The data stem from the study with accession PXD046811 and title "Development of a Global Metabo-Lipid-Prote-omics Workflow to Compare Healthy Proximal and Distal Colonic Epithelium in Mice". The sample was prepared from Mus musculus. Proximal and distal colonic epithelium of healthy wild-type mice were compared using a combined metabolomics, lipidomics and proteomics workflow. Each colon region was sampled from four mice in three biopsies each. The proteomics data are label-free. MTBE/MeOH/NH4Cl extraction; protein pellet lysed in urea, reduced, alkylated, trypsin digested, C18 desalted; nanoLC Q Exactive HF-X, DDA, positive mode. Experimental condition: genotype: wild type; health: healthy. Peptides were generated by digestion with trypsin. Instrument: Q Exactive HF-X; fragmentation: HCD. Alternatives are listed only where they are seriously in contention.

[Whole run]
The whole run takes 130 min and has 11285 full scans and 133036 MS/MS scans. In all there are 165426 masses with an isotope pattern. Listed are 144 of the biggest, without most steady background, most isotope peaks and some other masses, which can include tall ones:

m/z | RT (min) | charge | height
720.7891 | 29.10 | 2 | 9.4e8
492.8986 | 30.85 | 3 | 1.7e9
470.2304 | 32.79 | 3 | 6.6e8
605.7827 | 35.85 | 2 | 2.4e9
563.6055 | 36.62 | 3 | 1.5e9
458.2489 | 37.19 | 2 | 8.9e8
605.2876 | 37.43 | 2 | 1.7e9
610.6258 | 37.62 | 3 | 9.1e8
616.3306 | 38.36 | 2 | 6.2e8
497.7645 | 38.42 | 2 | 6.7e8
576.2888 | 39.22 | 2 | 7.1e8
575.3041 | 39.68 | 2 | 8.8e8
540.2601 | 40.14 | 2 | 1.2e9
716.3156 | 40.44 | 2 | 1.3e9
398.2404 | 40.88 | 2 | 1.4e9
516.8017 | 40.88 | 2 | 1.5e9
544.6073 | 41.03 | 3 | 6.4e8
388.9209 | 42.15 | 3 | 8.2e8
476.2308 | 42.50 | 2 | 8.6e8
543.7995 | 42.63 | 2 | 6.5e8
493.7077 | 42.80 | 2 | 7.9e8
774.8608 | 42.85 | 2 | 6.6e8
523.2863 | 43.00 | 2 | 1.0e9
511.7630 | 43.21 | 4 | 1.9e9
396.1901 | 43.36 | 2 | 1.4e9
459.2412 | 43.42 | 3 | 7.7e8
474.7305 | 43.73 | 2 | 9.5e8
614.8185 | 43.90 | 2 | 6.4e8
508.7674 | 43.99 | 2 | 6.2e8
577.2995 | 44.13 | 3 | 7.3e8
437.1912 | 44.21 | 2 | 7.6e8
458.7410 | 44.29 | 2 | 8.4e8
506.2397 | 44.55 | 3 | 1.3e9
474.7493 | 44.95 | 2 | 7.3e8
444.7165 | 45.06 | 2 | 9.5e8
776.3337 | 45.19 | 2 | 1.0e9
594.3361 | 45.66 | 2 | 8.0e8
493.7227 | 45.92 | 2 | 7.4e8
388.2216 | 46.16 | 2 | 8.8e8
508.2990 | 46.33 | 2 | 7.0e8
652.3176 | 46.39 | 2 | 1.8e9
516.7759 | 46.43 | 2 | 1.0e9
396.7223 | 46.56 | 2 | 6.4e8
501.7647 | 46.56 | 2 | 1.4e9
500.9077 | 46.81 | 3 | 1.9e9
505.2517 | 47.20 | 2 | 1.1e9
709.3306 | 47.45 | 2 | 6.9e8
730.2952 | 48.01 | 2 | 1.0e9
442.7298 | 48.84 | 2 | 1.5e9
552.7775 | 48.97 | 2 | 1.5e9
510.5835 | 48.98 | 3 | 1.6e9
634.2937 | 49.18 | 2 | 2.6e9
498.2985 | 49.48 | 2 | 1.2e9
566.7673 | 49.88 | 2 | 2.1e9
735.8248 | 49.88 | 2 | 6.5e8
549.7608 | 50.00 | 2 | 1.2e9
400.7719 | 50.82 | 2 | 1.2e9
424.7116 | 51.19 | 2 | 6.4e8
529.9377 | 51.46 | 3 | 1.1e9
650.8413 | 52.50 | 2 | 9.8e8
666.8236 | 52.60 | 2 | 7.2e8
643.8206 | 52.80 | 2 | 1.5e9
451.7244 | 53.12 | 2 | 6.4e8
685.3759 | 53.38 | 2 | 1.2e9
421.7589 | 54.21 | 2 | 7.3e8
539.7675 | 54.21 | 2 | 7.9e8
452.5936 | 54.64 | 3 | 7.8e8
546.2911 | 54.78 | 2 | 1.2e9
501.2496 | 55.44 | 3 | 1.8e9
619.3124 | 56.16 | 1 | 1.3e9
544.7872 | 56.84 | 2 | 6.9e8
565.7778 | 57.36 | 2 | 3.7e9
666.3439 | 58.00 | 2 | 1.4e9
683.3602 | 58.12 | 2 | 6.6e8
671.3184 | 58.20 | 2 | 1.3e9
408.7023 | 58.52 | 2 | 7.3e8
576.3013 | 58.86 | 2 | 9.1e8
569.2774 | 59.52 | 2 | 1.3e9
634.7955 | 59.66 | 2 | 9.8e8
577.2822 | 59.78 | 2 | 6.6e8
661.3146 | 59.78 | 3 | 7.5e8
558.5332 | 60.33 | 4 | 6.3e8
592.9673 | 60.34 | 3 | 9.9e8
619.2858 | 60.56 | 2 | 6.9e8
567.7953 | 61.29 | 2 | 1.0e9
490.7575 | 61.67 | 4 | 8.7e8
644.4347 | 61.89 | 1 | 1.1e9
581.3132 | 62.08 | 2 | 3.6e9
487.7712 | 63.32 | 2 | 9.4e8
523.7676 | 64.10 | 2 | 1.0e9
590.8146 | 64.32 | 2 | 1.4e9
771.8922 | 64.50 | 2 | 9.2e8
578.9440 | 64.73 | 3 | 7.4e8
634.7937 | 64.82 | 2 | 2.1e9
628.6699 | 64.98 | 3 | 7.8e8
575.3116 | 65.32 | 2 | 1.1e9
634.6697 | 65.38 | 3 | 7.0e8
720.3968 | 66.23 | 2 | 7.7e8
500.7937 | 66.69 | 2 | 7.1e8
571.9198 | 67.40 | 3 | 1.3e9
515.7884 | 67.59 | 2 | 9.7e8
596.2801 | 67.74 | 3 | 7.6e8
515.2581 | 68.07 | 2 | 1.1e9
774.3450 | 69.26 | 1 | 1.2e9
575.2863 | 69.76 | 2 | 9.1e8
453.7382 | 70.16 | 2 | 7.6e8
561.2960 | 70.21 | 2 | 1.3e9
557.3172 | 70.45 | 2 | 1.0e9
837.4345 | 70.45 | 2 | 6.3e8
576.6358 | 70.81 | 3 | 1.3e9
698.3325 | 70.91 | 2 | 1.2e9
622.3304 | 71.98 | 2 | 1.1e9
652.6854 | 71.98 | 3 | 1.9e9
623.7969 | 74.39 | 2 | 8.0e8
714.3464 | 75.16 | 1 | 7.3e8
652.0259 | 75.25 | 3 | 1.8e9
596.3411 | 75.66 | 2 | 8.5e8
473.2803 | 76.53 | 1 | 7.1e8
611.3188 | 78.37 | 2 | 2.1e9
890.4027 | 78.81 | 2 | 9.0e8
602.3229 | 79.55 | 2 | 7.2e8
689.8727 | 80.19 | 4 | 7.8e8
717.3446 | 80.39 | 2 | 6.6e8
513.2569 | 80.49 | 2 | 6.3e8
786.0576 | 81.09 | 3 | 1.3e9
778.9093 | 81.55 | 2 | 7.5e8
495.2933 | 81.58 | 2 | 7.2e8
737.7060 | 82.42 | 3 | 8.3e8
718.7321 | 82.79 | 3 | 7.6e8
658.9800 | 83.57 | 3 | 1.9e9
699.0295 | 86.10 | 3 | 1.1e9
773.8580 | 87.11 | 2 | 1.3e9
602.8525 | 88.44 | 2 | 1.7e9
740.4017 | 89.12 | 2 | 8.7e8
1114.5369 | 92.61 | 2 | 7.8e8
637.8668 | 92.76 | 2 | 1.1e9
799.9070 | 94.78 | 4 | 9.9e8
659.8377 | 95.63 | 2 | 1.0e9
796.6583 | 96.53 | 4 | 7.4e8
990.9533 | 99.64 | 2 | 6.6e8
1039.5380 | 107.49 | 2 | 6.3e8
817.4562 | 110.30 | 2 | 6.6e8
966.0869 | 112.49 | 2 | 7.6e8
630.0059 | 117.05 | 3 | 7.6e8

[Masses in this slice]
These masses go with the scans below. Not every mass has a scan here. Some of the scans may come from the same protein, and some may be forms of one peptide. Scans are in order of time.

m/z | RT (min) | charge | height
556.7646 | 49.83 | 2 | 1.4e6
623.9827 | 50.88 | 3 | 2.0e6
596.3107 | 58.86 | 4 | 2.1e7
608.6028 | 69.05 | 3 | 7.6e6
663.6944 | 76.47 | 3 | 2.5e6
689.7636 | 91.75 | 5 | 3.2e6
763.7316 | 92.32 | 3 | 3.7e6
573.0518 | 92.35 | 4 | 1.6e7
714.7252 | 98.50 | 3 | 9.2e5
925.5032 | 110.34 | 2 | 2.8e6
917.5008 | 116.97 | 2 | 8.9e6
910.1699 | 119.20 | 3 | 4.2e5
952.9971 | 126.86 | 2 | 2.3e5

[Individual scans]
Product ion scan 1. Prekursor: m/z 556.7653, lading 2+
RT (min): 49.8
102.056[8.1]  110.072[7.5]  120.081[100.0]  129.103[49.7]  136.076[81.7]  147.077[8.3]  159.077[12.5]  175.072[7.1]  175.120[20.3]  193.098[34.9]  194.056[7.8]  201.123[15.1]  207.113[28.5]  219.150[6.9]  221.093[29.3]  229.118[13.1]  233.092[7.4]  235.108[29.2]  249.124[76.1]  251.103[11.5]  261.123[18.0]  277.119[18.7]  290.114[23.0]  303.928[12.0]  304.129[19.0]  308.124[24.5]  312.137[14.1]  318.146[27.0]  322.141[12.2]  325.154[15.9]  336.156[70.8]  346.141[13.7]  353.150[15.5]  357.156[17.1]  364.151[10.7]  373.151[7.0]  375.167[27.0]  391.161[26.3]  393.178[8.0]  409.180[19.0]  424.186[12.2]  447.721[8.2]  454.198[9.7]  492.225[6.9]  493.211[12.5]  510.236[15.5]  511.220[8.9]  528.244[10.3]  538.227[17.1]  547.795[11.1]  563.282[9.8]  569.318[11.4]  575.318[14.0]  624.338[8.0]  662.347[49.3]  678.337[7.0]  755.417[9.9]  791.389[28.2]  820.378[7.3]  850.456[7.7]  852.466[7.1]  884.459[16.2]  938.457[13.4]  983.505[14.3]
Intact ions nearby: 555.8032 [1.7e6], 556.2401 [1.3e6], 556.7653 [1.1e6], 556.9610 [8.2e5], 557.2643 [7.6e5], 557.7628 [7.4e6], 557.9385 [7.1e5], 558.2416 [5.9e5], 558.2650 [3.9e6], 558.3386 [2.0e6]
Interpreted peaks: 175.120 [y(1) +R] | 575.318 [y(5)] | 662.347 [y(6) +S] | 791.389 [y(7) +E] | 938.457 [y(8) +F] | 175.072 [b(2) +SS] | 322.141 [b(3) +F] | 304.129 [b(3)-H2O] | 147.077 [a(2)] | 346.141 [internal SFE-H2O] | 364.151 [internal SFE] | 102.056 [imm(E)] | 120.081 [imm(F)]
Top hit: SSFESASELR (almost certain, 99%)
Protein: GTP-binding protein REM 1 (Rem1, O35929)

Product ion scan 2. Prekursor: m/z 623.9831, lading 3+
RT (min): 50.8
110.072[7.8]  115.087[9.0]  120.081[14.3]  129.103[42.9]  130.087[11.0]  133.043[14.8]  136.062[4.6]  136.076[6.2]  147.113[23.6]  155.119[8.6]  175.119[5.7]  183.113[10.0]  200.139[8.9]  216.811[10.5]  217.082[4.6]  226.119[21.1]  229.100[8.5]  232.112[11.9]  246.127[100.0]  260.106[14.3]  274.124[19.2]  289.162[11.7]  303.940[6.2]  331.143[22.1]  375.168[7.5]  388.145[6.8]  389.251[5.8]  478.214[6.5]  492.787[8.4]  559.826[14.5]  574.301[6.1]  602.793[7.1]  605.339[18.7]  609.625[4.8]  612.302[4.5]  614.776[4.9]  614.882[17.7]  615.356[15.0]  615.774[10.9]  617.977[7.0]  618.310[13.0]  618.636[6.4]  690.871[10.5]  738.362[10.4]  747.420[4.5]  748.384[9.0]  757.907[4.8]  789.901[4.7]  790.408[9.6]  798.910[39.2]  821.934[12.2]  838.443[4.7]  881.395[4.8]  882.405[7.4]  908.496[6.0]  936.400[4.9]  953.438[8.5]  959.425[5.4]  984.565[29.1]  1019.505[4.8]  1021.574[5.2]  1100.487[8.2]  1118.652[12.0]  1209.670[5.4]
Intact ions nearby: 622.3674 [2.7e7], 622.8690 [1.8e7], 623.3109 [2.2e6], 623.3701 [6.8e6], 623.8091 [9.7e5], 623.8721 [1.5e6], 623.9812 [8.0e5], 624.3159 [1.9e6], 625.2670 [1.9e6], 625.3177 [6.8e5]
Interpreted peaks: 147.113 [y(1) +K] | 389.251 [y(3) +NK] | 984.565 [y(8)] | 492.787 [y(8)++] | 1209.670 [y(10) +PQ] | 605.339 [y(10)++] | 690.871 [y(12)++ +GN] | 748.384 [y(13)++ +D] | 798.910 [y(14)++ +T] | 274.124 [b(2) +C(+57.02)L] | 375.168 [b(3) +T] | 129.103 [y(1)-H2O] | 130.087 [y(1)-NH3] | 789.901 [y(14)-H2O++] | 790.408 [y(14)-NH3++] | 133.043 [a(1)] | 246.127 [a(2)] | 617.977 [p-H2O+++] | 618.310 [p-NH3+++] | 217.082 [internal TD] | 226.119 [internal PQ] | 388.145 [internal TDGN] | 110.072 [imm(H)] | 120.081 [imm(F)]
Top hit: C(+57.02)LTDGNPQPHFTINKK (highly likely, 90%)
Protein: Cell surface glycoprotein MUC18 (Mcam, Q8R2Y2)

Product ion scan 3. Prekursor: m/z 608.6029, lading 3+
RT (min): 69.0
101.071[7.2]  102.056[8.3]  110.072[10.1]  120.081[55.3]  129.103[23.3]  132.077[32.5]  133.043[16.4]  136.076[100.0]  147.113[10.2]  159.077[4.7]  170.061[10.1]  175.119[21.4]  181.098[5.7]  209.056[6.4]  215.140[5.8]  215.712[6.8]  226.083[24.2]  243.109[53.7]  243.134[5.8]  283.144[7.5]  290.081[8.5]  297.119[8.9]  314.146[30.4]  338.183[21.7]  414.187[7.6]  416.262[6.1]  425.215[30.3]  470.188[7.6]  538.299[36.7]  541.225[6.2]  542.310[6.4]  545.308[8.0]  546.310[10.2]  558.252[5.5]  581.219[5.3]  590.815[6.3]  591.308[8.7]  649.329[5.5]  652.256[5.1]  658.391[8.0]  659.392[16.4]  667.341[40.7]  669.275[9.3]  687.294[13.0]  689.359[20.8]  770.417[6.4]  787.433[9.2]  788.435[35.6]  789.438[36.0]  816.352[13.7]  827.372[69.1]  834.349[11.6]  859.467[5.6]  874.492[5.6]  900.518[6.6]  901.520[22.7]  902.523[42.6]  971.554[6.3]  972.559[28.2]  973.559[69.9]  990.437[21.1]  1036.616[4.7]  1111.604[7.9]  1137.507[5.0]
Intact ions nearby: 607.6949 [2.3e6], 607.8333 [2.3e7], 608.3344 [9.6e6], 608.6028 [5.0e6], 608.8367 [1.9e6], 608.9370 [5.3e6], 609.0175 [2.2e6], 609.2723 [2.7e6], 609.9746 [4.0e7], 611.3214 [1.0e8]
Interpreted peaks: 175.119 [y(1) +R] | 338.183 [y(2) +Y] | 425.215 [y(3) +S] | 538.299 [y(4) +L] | 667.341 [y(5) +E] | 827.372 [y(6) +C(+57.02)] | 414.187 [y(6)++] | 990.437 [y(7) +Y] | 1137.507 [y(8) +F] | 687.294 [b(6)] | 649.329 [y(5)-H2O] | 470.188 [b(4)-H2O] | 541.225 [b(5)-H2O] | 816.352 [b(7)-H2O] | 102.056 [a(1)] | 215.140 [internal EL-CO] | 243.134 [internal EL] | 290.081 [internal C(+57.02)E] | 101.071 [imm(Q)] | 120.081 [imm(F)] | 133.043 [imm(C(cam))] | 136.076 [imm(Y)]
Top hit: EDKDAQFYC(+57.02)ELSYR (almost certain, 99%)
Protein: Cell surface glycoprotein MUC18 (Mcam, Q8R2Y2)
Another precursor seems to contribute: NQALELEQLR, charge 2, m/z 607.33; its peaks: 243.109 [b(2)] | 314.146 [b(3)] | 416.262 [y(3)] | 545.308 [y(4)] | 658.391 [y(5)] | 787.433 [y(6)] | 900.518 [y(7)] | 971.554 [y(8)]

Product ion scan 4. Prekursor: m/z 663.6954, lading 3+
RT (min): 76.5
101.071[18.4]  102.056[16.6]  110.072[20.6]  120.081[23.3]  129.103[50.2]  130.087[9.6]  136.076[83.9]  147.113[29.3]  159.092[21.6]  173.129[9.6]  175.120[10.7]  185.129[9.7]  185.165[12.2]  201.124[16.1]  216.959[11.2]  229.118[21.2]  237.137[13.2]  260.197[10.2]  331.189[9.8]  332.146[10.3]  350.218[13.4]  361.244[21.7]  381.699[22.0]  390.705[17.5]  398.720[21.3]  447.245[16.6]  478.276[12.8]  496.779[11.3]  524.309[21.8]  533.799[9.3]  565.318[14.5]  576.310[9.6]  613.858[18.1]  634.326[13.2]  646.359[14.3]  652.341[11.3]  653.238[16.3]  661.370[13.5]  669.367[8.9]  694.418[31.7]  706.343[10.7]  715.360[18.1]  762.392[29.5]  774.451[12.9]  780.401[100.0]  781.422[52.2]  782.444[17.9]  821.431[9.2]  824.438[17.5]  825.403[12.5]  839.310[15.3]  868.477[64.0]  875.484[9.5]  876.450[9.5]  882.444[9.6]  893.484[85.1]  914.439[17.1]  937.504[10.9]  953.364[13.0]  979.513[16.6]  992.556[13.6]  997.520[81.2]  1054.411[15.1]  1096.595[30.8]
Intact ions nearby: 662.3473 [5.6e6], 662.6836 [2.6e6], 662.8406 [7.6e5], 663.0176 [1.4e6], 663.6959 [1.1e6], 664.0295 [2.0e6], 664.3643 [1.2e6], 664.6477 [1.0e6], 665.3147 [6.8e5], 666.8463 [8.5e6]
Interpreted peaks: 147.113 [y(1) +K] | 260.197 [y(2) +L] | 361.244 [y(3) +T] | 524.309 [y(4) +Y] | 694.418 [y(6) +GL] | 868.477 [y(8) +SS] | 997.520 [y(9) +E] | 1096.595 [y(10) +V] | 669.367 [y(12)++ +QI] | 237.137 [b(2) +VH] | 350.218 [b(3) +I] | 478.276 [b(4) +Q] | 652.341 [b(6) +SS] | 780.401 [b(7) +Q] | 390.705 [b(7)++] | 893.484 [b(8) +I] | 447.245 [b(8)++] | 992.556 [b(9) +V] | 496.779 [b(9)++] | 129.103 [y(1)-H2O] | 130.087 [y(1)-NH3] | 979.513 [y(9)-H2O] | 634.326 [b(6)-H2O] | 762.392 [b(7)-H2O] | 381.699 [b(7)-H2O++] | 876.450 [b(8)-NH3] | 201.124 [internal VE-CO] | 229.118 [internal VE] | 101.071 [imm(Q)] | 102.056 [imm(E)] | 110.072 [imm(H)] | 136.076 [imm(Y)]
Top hit: VHIQSSQIVESSGLYTLK (almost certain, 99%)
Protein: Cell surface glycoprotein MUC18 (Mcam, Q8R2Y2)

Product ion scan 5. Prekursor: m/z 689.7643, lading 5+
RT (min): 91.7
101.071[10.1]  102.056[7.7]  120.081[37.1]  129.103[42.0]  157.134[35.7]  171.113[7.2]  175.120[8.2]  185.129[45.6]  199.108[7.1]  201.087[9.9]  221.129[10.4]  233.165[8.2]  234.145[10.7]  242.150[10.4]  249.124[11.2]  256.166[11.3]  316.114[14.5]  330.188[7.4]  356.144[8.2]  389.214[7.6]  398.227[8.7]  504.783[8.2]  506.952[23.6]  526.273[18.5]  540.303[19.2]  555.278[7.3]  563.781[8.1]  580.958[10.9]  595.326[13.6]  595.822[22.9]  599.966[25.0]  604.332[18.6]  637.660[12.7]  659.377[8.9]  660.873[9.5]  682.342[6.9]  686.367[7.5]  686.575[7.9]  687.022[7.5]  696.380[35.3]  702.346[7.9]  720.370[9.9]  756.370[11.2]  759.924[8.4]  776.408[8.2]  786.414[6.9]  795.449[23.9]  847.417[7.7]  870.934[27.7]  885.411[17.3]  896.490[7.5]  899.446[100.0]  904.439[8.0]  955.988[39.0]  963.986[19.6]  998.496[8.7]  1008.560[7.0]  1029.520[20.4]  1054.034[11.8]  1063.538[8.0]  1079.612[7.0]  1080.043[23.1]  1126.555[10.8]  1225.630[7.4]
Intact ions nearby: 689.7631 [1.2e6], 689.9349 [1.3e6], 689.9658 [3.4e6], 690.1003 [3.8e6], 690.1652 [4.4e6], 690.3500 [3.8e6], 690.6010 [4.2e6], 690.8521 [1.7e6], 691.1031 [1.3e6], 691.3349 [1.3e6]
Interpreted peaks: 175.120 [y(1) +R] | 389.214 [y(3) +VD] | 526.273 [y(4) +H] | 696.380 [y(6) +GI] | 795.449 [y(7) +V] | 398.227 [y(7)++] | 1008.560 [y(9) +NV] | 504.783 [y(9)++] | 540.303 [y(10)++ +A] | 604.332 [y(11)++ +Q] | 660.873 [y(12)++ +I] | 759.924 [y(14)++ +PT] | 506.952 [y(14)+++] | 242.150 [b(2) +LQ] | 756.370 [b(6)] | 885.411 [b(7) +E] | 998.496 [b(8) +L] | 1126.555 [b(9) +Q] | 563.781 [b(9)++] | 1225.630 [b(10) +V] | 786.414 [b(13)++ +FKA] | 963.986 [b(16)++ +PEE] | 595.326 [y(11)-H2O++] | 595.822 [y(11)-NH3++] | 1054.034 [b(18)-H2O++] | 171.113 [internal GI] | 199.108 [internal PT] | 256.166 [internal VVG] | 356.144 [internal PEE] | 101.071 [imm(Q)] | 102.056 [imm(E)] | 120.081 [imm(F)]
Top hit: LQDHYVELQVFKAPEEPTIQANVVGIHVDR (almost certain, 99%)
Protein: Cell surface glycoprotein MUC18 (Mcam, Q8R2Y2)

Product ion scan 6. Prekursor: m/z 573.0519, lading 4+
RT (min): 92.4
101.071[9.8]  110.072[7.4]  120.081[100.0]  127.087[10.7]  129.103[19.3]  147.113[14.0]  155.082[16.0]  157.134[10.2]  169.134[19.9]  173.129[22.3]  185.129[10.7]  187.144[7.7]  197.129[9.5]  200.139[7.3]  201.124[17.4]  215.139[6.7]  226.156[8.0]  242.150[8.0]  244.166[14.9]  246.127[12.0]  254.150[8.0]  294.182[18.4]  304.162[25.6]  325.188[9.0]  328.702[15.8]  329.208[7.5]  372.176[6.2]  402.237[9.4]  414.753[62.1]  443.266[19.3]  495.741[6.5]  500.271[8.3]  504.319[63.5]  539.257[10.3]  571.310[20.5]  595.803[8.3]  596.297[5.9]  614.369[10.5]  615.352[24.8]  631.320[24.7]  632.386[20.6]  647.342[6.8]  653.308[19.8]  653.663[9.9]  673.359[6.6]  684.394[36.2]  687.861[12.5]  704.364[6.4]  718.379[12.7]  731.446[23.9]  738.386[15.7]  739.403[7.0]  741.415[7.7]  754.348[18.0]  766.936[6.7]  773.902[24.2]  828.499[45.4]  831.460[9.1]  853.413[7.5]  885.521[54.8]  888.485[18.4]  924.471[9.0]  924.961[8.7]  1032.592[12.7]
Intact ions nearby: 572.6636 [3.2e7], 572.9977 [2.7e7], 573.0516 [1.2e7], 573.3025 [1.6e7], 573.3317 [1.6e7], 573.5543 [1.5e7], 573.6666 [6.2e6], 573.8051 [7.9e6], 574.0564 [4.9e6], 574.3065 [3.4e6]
Interpreted peaks: 304.162 [y(2) +ER] | 653.308 [y(5) +PHD] | 754.348 [y(6) +T] | 853.413 [y(7) +V] | 495.741 [y(8)++ +H] | 539.257 [y(9)++ +S] | 595.803 [y(10)++ +L] | 631.320 [y(11)++ +A] | 687.861 [y(12)++ +L] | 738.386 [y(13)++ +T] | 773.902 [y(14)++ +A] | 924.471 [y(17)++ +DSV] | 201.124 [b(2) +LS] | 173.129 [a(2)] | 101.071 [imm(Q)] | 110.072 [imm(H)]
Top hit: LSLQDSVATLALSHVTPHDER (almost certain, 99%)
Protein: Cell surface glycoprotein MUC18 (Mcam, Q8R2Y2)
Another precursor seems to contribute: IAKEEIFGPVQPLFK, charge 3, m/z 572.66; its peaks: 147.113 [y(1)] | 185.129 [b(2)] | 294.182 [y(2)] | 504.319 [y(4)] | 571.310 [b(5)] | 684.394 [b(6)] | 731.446 [y(6)] | 828.499 [y(7)] | 831.460 [b(7)] | 885.521 [y(8)] | 888.485 [b(8)] | 1032.592 [y(9)]

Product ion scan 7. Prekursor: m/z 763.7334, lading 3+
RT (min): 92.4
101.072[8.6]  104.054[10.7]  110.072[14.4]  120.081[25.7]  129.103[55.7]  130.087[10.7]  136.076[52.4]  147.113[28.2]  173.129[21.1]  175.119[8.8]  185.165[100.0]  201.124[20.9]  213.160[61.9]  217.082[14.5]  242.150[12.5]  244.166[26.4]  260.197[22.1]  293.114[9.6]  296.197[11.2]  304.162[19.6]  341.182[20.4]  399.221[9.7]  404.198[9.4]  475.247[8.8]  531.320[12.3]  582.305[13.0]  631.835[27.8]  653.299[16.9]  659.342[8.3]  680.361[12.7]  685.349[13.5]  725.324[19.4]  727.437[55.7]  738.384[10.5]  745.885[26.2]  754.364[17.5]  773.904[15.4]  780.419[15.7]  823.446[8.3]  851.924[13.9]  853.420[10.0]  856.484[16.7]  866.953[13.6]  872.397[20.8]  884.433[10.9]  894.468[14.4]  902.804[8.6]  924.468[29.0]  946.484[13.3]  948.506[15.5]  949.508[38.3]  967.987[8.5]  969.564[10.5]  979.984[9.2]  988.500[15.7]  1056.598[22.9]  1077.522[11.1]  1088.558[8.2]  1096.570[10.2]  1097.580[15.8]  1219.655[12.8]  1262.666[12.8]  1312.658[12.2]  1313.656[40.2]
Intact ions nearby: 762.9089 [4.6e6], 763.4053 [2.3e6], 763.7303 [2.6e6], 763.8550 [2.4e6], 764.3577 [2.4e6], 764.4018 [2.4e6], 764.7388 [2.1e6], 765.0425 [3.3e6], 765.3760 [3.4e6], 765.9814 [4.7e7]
The same neutral mass as scan 6, at another charge and at about the same time. Shared peaks include scan 6's b(2), y(2), y(5), y(7), y(13)++, y(14)++ and y(17)++.
Interpreted peaks: 175.119 [y(1) +R] | 304.162 [y(2) +E] | 653.299 [y(5) +PHD] | 853.420 [y(7) +VT] | 738.384 [y(13)++] | 773.904 [y(14)++ +A] | 823.446 [y(15)++ +V] | 866.953 [y(16)++ +S] | 924.468 [y(17)++ +D] | 988.500 [y(18)++ +Q] | 1088.558 [y(20)++ +SL] | 201.124 [b(2) +LS] | 979.984 [y(18)-NH3++] | 296.197 [b(3)-H2O] | 173.129 [a(2)] | 101.072 [imm(Q)] | 110.072 [imm(H)]
Top hit: LSLQDSVATLALSHVTPHDER (almost certain, 99%)
Protein: Cell surface glycoprotein MUC18 (Mcam, Q8R2Y2)

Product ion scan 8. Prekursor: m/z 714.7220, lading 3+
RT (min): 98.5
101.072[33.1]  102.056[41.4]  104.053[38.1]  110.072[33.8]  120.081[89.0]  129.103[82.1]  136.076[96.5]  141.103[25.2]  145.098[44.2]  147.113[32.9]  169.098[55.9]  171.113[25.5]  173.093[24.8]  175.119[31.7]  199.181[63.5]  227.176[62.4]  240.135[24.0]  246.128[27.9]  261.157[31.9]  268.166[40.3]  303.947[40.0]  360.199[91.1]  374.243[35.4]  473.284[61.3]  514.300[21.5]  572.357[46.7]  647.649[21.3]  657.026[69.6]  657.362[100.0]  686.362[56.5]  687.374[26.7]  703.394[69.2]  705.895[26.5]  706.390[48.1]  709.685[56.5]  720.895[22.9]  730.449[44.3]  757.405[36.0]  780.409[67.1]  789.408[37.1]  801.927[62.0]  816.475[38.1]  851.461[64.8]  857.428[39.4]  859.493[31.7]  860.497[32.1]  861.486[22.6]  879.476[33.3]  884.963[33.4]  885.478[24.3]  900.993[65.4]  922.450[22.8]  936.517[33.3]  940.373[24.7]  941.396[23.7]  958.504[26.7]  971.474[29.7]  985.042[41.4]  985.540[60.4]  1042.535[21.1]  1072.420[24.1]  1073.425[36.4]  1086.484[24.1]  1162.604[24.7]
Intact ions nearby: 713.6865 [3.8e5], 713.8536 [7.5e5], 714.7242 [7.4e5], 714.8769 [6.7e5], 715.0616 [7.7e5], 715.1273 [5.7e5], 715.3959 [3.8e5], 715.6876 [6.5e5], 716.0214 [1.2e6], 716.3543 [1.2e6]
Interpreted peaks: 175.119 [y(1) +R] | 514.300 [y(4) +PLE] | 789.408 [y(7) +STS] | 1162.604 [y(10) +PYL] | 757.405 [y(13)++ +HLT] | 884.963 [y(16)++ +PGT] | 958.504 [y(17)++ +F] | 227.176 [b(2) +IL] | 374.243 [b(3) +F] | 720.895 [b(13)++] | 885.478 [y(8)-NH3] | 861.486 [b(8)-H2O] | 199.181 [a(2)] | 102.056 [imm(E)] | 110.072 [imm(H)] | 120.081 [imm(F)] | 136.076 [imm(Y)]
Top hit: ILFPGTHLTPYLSTSPLER (highly likely, 90%)
Protein: Histone deacetylase 4 (Hdac4, Q6NZM9)

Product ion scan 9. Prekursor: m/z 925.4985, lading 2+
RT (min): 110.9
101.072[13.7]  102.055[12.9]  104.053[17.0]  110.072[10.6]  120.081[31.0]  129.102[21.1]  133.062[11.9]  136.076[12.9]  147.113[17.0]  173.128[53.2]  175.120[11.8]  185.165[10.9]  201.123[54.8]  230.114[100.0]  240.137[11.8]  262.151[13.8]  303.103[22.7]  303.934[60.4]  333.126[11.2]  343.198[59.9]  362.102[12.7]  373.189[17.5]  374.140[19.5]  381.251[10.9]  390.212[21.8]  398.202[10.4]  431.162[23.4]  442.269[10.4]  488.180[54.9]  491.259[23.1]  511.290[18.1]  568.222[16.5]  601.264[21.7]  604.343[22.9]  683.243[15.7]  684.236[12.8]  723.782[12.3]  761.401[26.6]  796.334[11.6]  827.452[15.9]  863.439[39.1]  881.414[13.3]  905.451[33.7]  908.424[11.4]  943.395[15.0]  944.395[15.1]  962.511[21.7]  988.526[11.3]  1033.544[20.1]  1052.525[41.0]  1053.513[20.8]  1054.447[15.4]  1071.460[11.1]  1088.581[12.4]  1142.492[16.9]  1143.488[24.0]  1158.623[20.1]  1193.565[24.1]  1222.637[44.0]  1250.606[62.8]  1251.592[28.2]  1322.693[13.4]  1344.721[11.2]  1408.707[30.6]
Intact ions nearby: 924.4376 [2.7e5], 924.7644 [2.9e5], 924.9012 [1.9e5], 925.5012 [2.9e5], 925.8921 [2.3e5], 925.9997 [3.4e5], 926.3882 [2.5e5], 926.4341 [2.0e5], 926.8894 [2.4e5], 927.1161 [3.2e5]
Interpreted peaks: 147.113 [y(1) +K] | 761.401 [y(6)] | 905.451 [y(8) +GS] | 1052.525 [y(9) +F] | 1222.637 [y(11) +GI] | 1408.707 [y(13) +SV] | 230.114 [b(2) +TQ] | 343.198 [b(3) +L] | 442.269 [b(4) +V] | 129.102 [y(1)-H2O] | 988.526 [y(9)-CH4SO] | 511.290 [b(5)-H2O] | 101.072 [imm(Q)] | 104.053 [imm(M)] | 120.081 [imm(F)]
Top hit: TQLVSVGIFGSPWM(+15.99)ALK (almost certain, 99%)
Protein: Cell surface glycoprotein MUC18 (Mcam, Q8R2Y2)
Another precursor seems to contribute: TVMDDFAQFLDTC(+57.02)C(+57.02)K, charge 2, m/z 925.89; its peaks: 201.123 [b(2)] | 568.222 [y(4)] | 796.334 [y(6)] | 1071.460 [y(8)] | 1142.492 [y(9)]

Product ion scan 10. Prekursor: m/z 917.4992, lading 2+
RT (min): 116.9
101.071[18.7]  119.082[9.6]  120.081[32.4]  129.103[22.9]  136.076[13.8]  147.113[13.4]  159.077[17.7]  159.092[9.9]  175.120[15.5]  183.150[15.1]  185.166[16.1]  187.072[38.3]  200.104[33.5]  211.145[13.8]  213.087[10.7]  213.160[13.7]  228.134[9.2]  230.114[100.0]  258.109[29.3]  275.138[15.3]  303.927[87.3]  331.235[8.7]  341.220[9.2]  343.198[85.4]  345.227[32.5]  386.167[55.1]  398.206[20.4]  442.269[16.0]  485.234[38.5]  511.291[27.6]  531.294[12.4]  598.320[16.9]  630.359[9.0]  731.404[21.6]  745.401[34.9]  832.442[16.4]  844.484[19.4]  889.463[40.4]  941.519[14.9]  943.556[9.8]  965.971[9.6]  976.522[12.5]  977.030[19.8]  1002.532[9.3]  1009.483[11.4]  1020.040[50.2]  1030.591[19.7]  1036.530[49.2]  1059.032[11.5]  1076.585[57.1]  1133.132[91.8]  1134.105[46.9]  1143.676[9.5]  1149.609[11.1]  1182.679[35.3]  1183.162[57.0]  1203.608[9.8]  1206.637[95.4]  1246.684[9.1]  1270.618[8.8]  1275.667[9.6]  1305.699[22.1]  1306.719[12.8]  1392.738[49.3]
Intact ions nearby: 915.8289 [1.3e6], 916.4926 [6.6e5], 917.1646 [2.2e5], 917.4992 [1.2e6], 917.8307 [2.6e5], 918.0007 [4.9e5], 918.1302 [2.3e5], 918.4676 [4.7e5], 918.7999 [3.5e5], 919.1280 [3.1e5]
Against scan 9, the neutral mass is about 16.00 Da lighter. Recurring here: that scan's b(2), b(3), b(4) and y(1). Moved by the same mass: scan 9's y(6) to 745.401, y(8) to 889.463, y(9) to 1036.530, y(11) to 1206.637, y(13) to 1392.738.
Interpreted peaks: 147.113 [y(1) +K] | 331.235 [y(3) +AL] | 745.401 [y(6) +PWM] | 832.442 [y(7) +S] | 889.463 [y(8) +G] | 1036.530 [y(9) +F] | 1149.609 [y(10) +I] | 1206.637 [y(11) +G] | 1305.699 [y(12) +V] | 1392.738 [y(13) +S] | 230.114 [b(2) +TQ] | 343.198 [b(3) +L] | 442.269 [b(4) +V] | 129.103 [y(1)-H2O] | 213.087 [b(2)-NH3] | 511.291 [b(5)-H2O] | 341.220 [internal QLV] | 101.071 [imm(Q)] | 120.081 [imm(F)] | 159.092 [imm(W)]
Top hit: TQLVSVGIFGSPWMALK (almost certain, 99%)
Protein: Cell surface glycoprotein MUC18 (Mcam, Q8R2Y2)

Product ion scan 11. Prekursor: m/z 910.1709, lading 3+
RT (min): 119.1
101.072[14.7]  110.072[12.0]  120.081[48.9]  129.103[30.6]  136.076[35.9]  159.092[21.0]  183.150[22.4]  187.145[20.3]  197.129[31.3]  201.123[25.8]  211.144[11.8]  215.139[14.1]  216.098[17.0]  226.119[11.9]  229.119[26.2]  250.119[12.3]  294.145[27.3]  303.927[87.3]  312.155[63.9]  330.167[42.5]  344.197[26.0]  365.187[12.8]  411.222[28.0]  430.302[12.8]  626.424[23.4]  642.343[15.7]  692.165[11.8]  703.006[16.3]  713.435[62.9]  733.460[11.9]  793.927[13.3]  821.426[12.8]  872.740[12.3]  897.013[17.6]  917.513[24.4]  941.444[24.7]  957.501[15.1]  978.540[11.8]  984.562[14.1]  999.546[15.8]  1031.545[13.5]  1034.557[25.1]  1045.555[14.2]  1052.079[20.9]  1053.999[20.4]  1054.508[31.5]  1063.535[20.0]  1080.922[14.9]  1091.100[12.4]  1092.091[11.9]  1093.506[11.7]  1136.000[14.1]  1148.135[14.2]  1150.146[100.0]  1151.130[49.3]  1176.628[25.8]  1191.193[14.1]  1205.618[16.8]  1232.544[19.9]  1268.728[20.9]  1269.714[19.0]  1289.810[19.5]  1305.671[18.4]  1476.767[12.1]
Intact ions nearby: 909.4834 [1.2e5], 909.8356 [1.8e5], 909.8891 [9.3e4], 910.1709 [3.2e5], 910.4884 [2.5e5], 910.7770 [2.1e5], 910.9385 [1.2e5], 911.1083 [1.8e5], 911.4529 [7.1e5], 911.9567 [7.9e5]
Interpreted peaks: 187.145 [y(3)++ +LLK] | 430.302 [y(4) +G] | 626.424 [y(6) +PV] | 1268.728 [y(11)] | 897.013 [y(16)++] | 978.540 [y(17)++ +Y] | 1052.079 [y(18)++ +F] | 1150.146 [y(20)++ +PV] | 229.119 [b(2) +EV] | 330.167 [b(3) +T] | 129.103 [y(1)-H2O] | 312.155 [b(3)-H2O] | 411.222 [b(4)-H2O] | 201.123 [a(2)] | 344.197 [internal PVF] | 120.081 [imm(F)] | 136.076 [imm(Y)] | 159.092 [imm(W)]
Top hit: EVTVPVFYPAEKVWVEVEPVGLLK via the M+1 peak (highly likely, 90%)
Protein: Cell surface glycoprotein MUC18 (Mcam, Q8R2Y2)

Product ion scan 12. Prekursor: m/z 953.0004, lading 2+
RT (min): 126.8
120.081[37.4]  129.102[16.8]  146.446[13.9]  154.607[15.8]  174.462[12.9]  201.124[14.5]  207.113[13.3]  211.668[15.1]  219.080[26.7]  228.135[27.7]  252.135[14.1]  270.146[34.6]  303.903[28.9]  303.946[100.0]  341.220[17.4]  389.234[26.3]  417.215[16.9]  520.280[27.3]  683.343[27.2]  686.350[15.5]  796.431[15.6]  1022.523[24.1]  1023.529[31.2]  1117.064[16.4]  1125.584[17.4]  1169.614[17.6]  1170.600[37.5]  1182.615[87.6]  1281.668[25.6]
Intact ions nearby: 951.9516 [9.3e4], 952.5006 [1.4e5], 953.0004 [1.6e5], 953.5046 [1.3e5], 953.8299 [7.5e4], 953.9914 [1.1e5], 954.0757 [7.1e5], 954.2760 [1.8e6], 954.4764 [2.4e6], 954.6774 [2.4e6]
Interpreted peaks: 389.234 [y(3) +LEK] | 520.280 [y(4) +M] | 683.343 [y(5) +Y] | 796.431 [y(6) +L] | 1125.584 [y(9) +ESL] | 1182.615 [y(10) +G] | 1281.668 [y(11) +V] | 201.124 [b(2) +LS] | 129.102 [y(1)-H2O] | 270.146 [b(3)-H2O] | 417.215 [b(4)-H2O] | 120.081 [imm(F)]
Top hit: LSSFSTVGESLLYMLEK via the M+1 peak (highly likely, 90%)
Protein: Neuroglobin (Ngb, Q9ER97)

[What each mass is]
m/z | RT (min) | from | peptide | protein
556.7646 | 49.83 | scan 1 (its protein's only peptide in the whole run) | SSFESASELR | Rem1 (rests on one peptide)
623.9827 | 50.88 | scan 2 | C(+57.02)LTDGNPQPHFTINKK | Mcam
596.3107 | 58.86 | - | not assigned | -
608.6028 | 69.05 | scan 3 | EDKDAQFYC(+57.02)ELSYR | Mcam
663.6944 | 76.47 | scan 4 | VHIQSSQIVESSGLYTLK | Mcam
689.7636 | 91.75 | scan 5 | LQDHYVELQVFKAPEEPTIQANVVGIHVDR | Mcam
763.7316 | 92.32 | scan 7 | LSLQDSVATLALSHVTPHDER | Mcam
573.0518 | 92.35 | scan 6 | LSLQDSVATLALSHVTPHDER | Mcam
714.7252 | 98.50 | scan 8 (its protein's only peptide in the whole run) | ILFPGTHLTPYLSTSPLER | Hdac4 (rests on one peptide)
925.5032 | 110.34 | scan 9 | TQLVSVGIFGSPWM(+15.99)ALK | Mcam
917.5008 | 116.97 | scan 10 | TQLVSVGIFGSPWMALK | Mcam
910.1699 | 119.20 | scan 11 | EVTVPVFYPAEKVWVEVEPVGLLK via the M+1 peak | Mcam
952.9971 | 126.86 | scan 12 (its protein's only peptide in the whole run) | LSSFSTVGESLLYMLEK via the M+1 peak | Ngb (rests on one peptide)

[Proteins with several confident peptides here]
- Scans 2, 3, 4, 5, 6, 7, 9, 10 and 11: 7 peptides of Cell surface glycoprotein MUC18 (Mcam, Q8R2Y2). These scans cover residues 94-114, 125-154, 190-207, 217-230, 242-265, 274-289 and 422-438 of its 648 residues.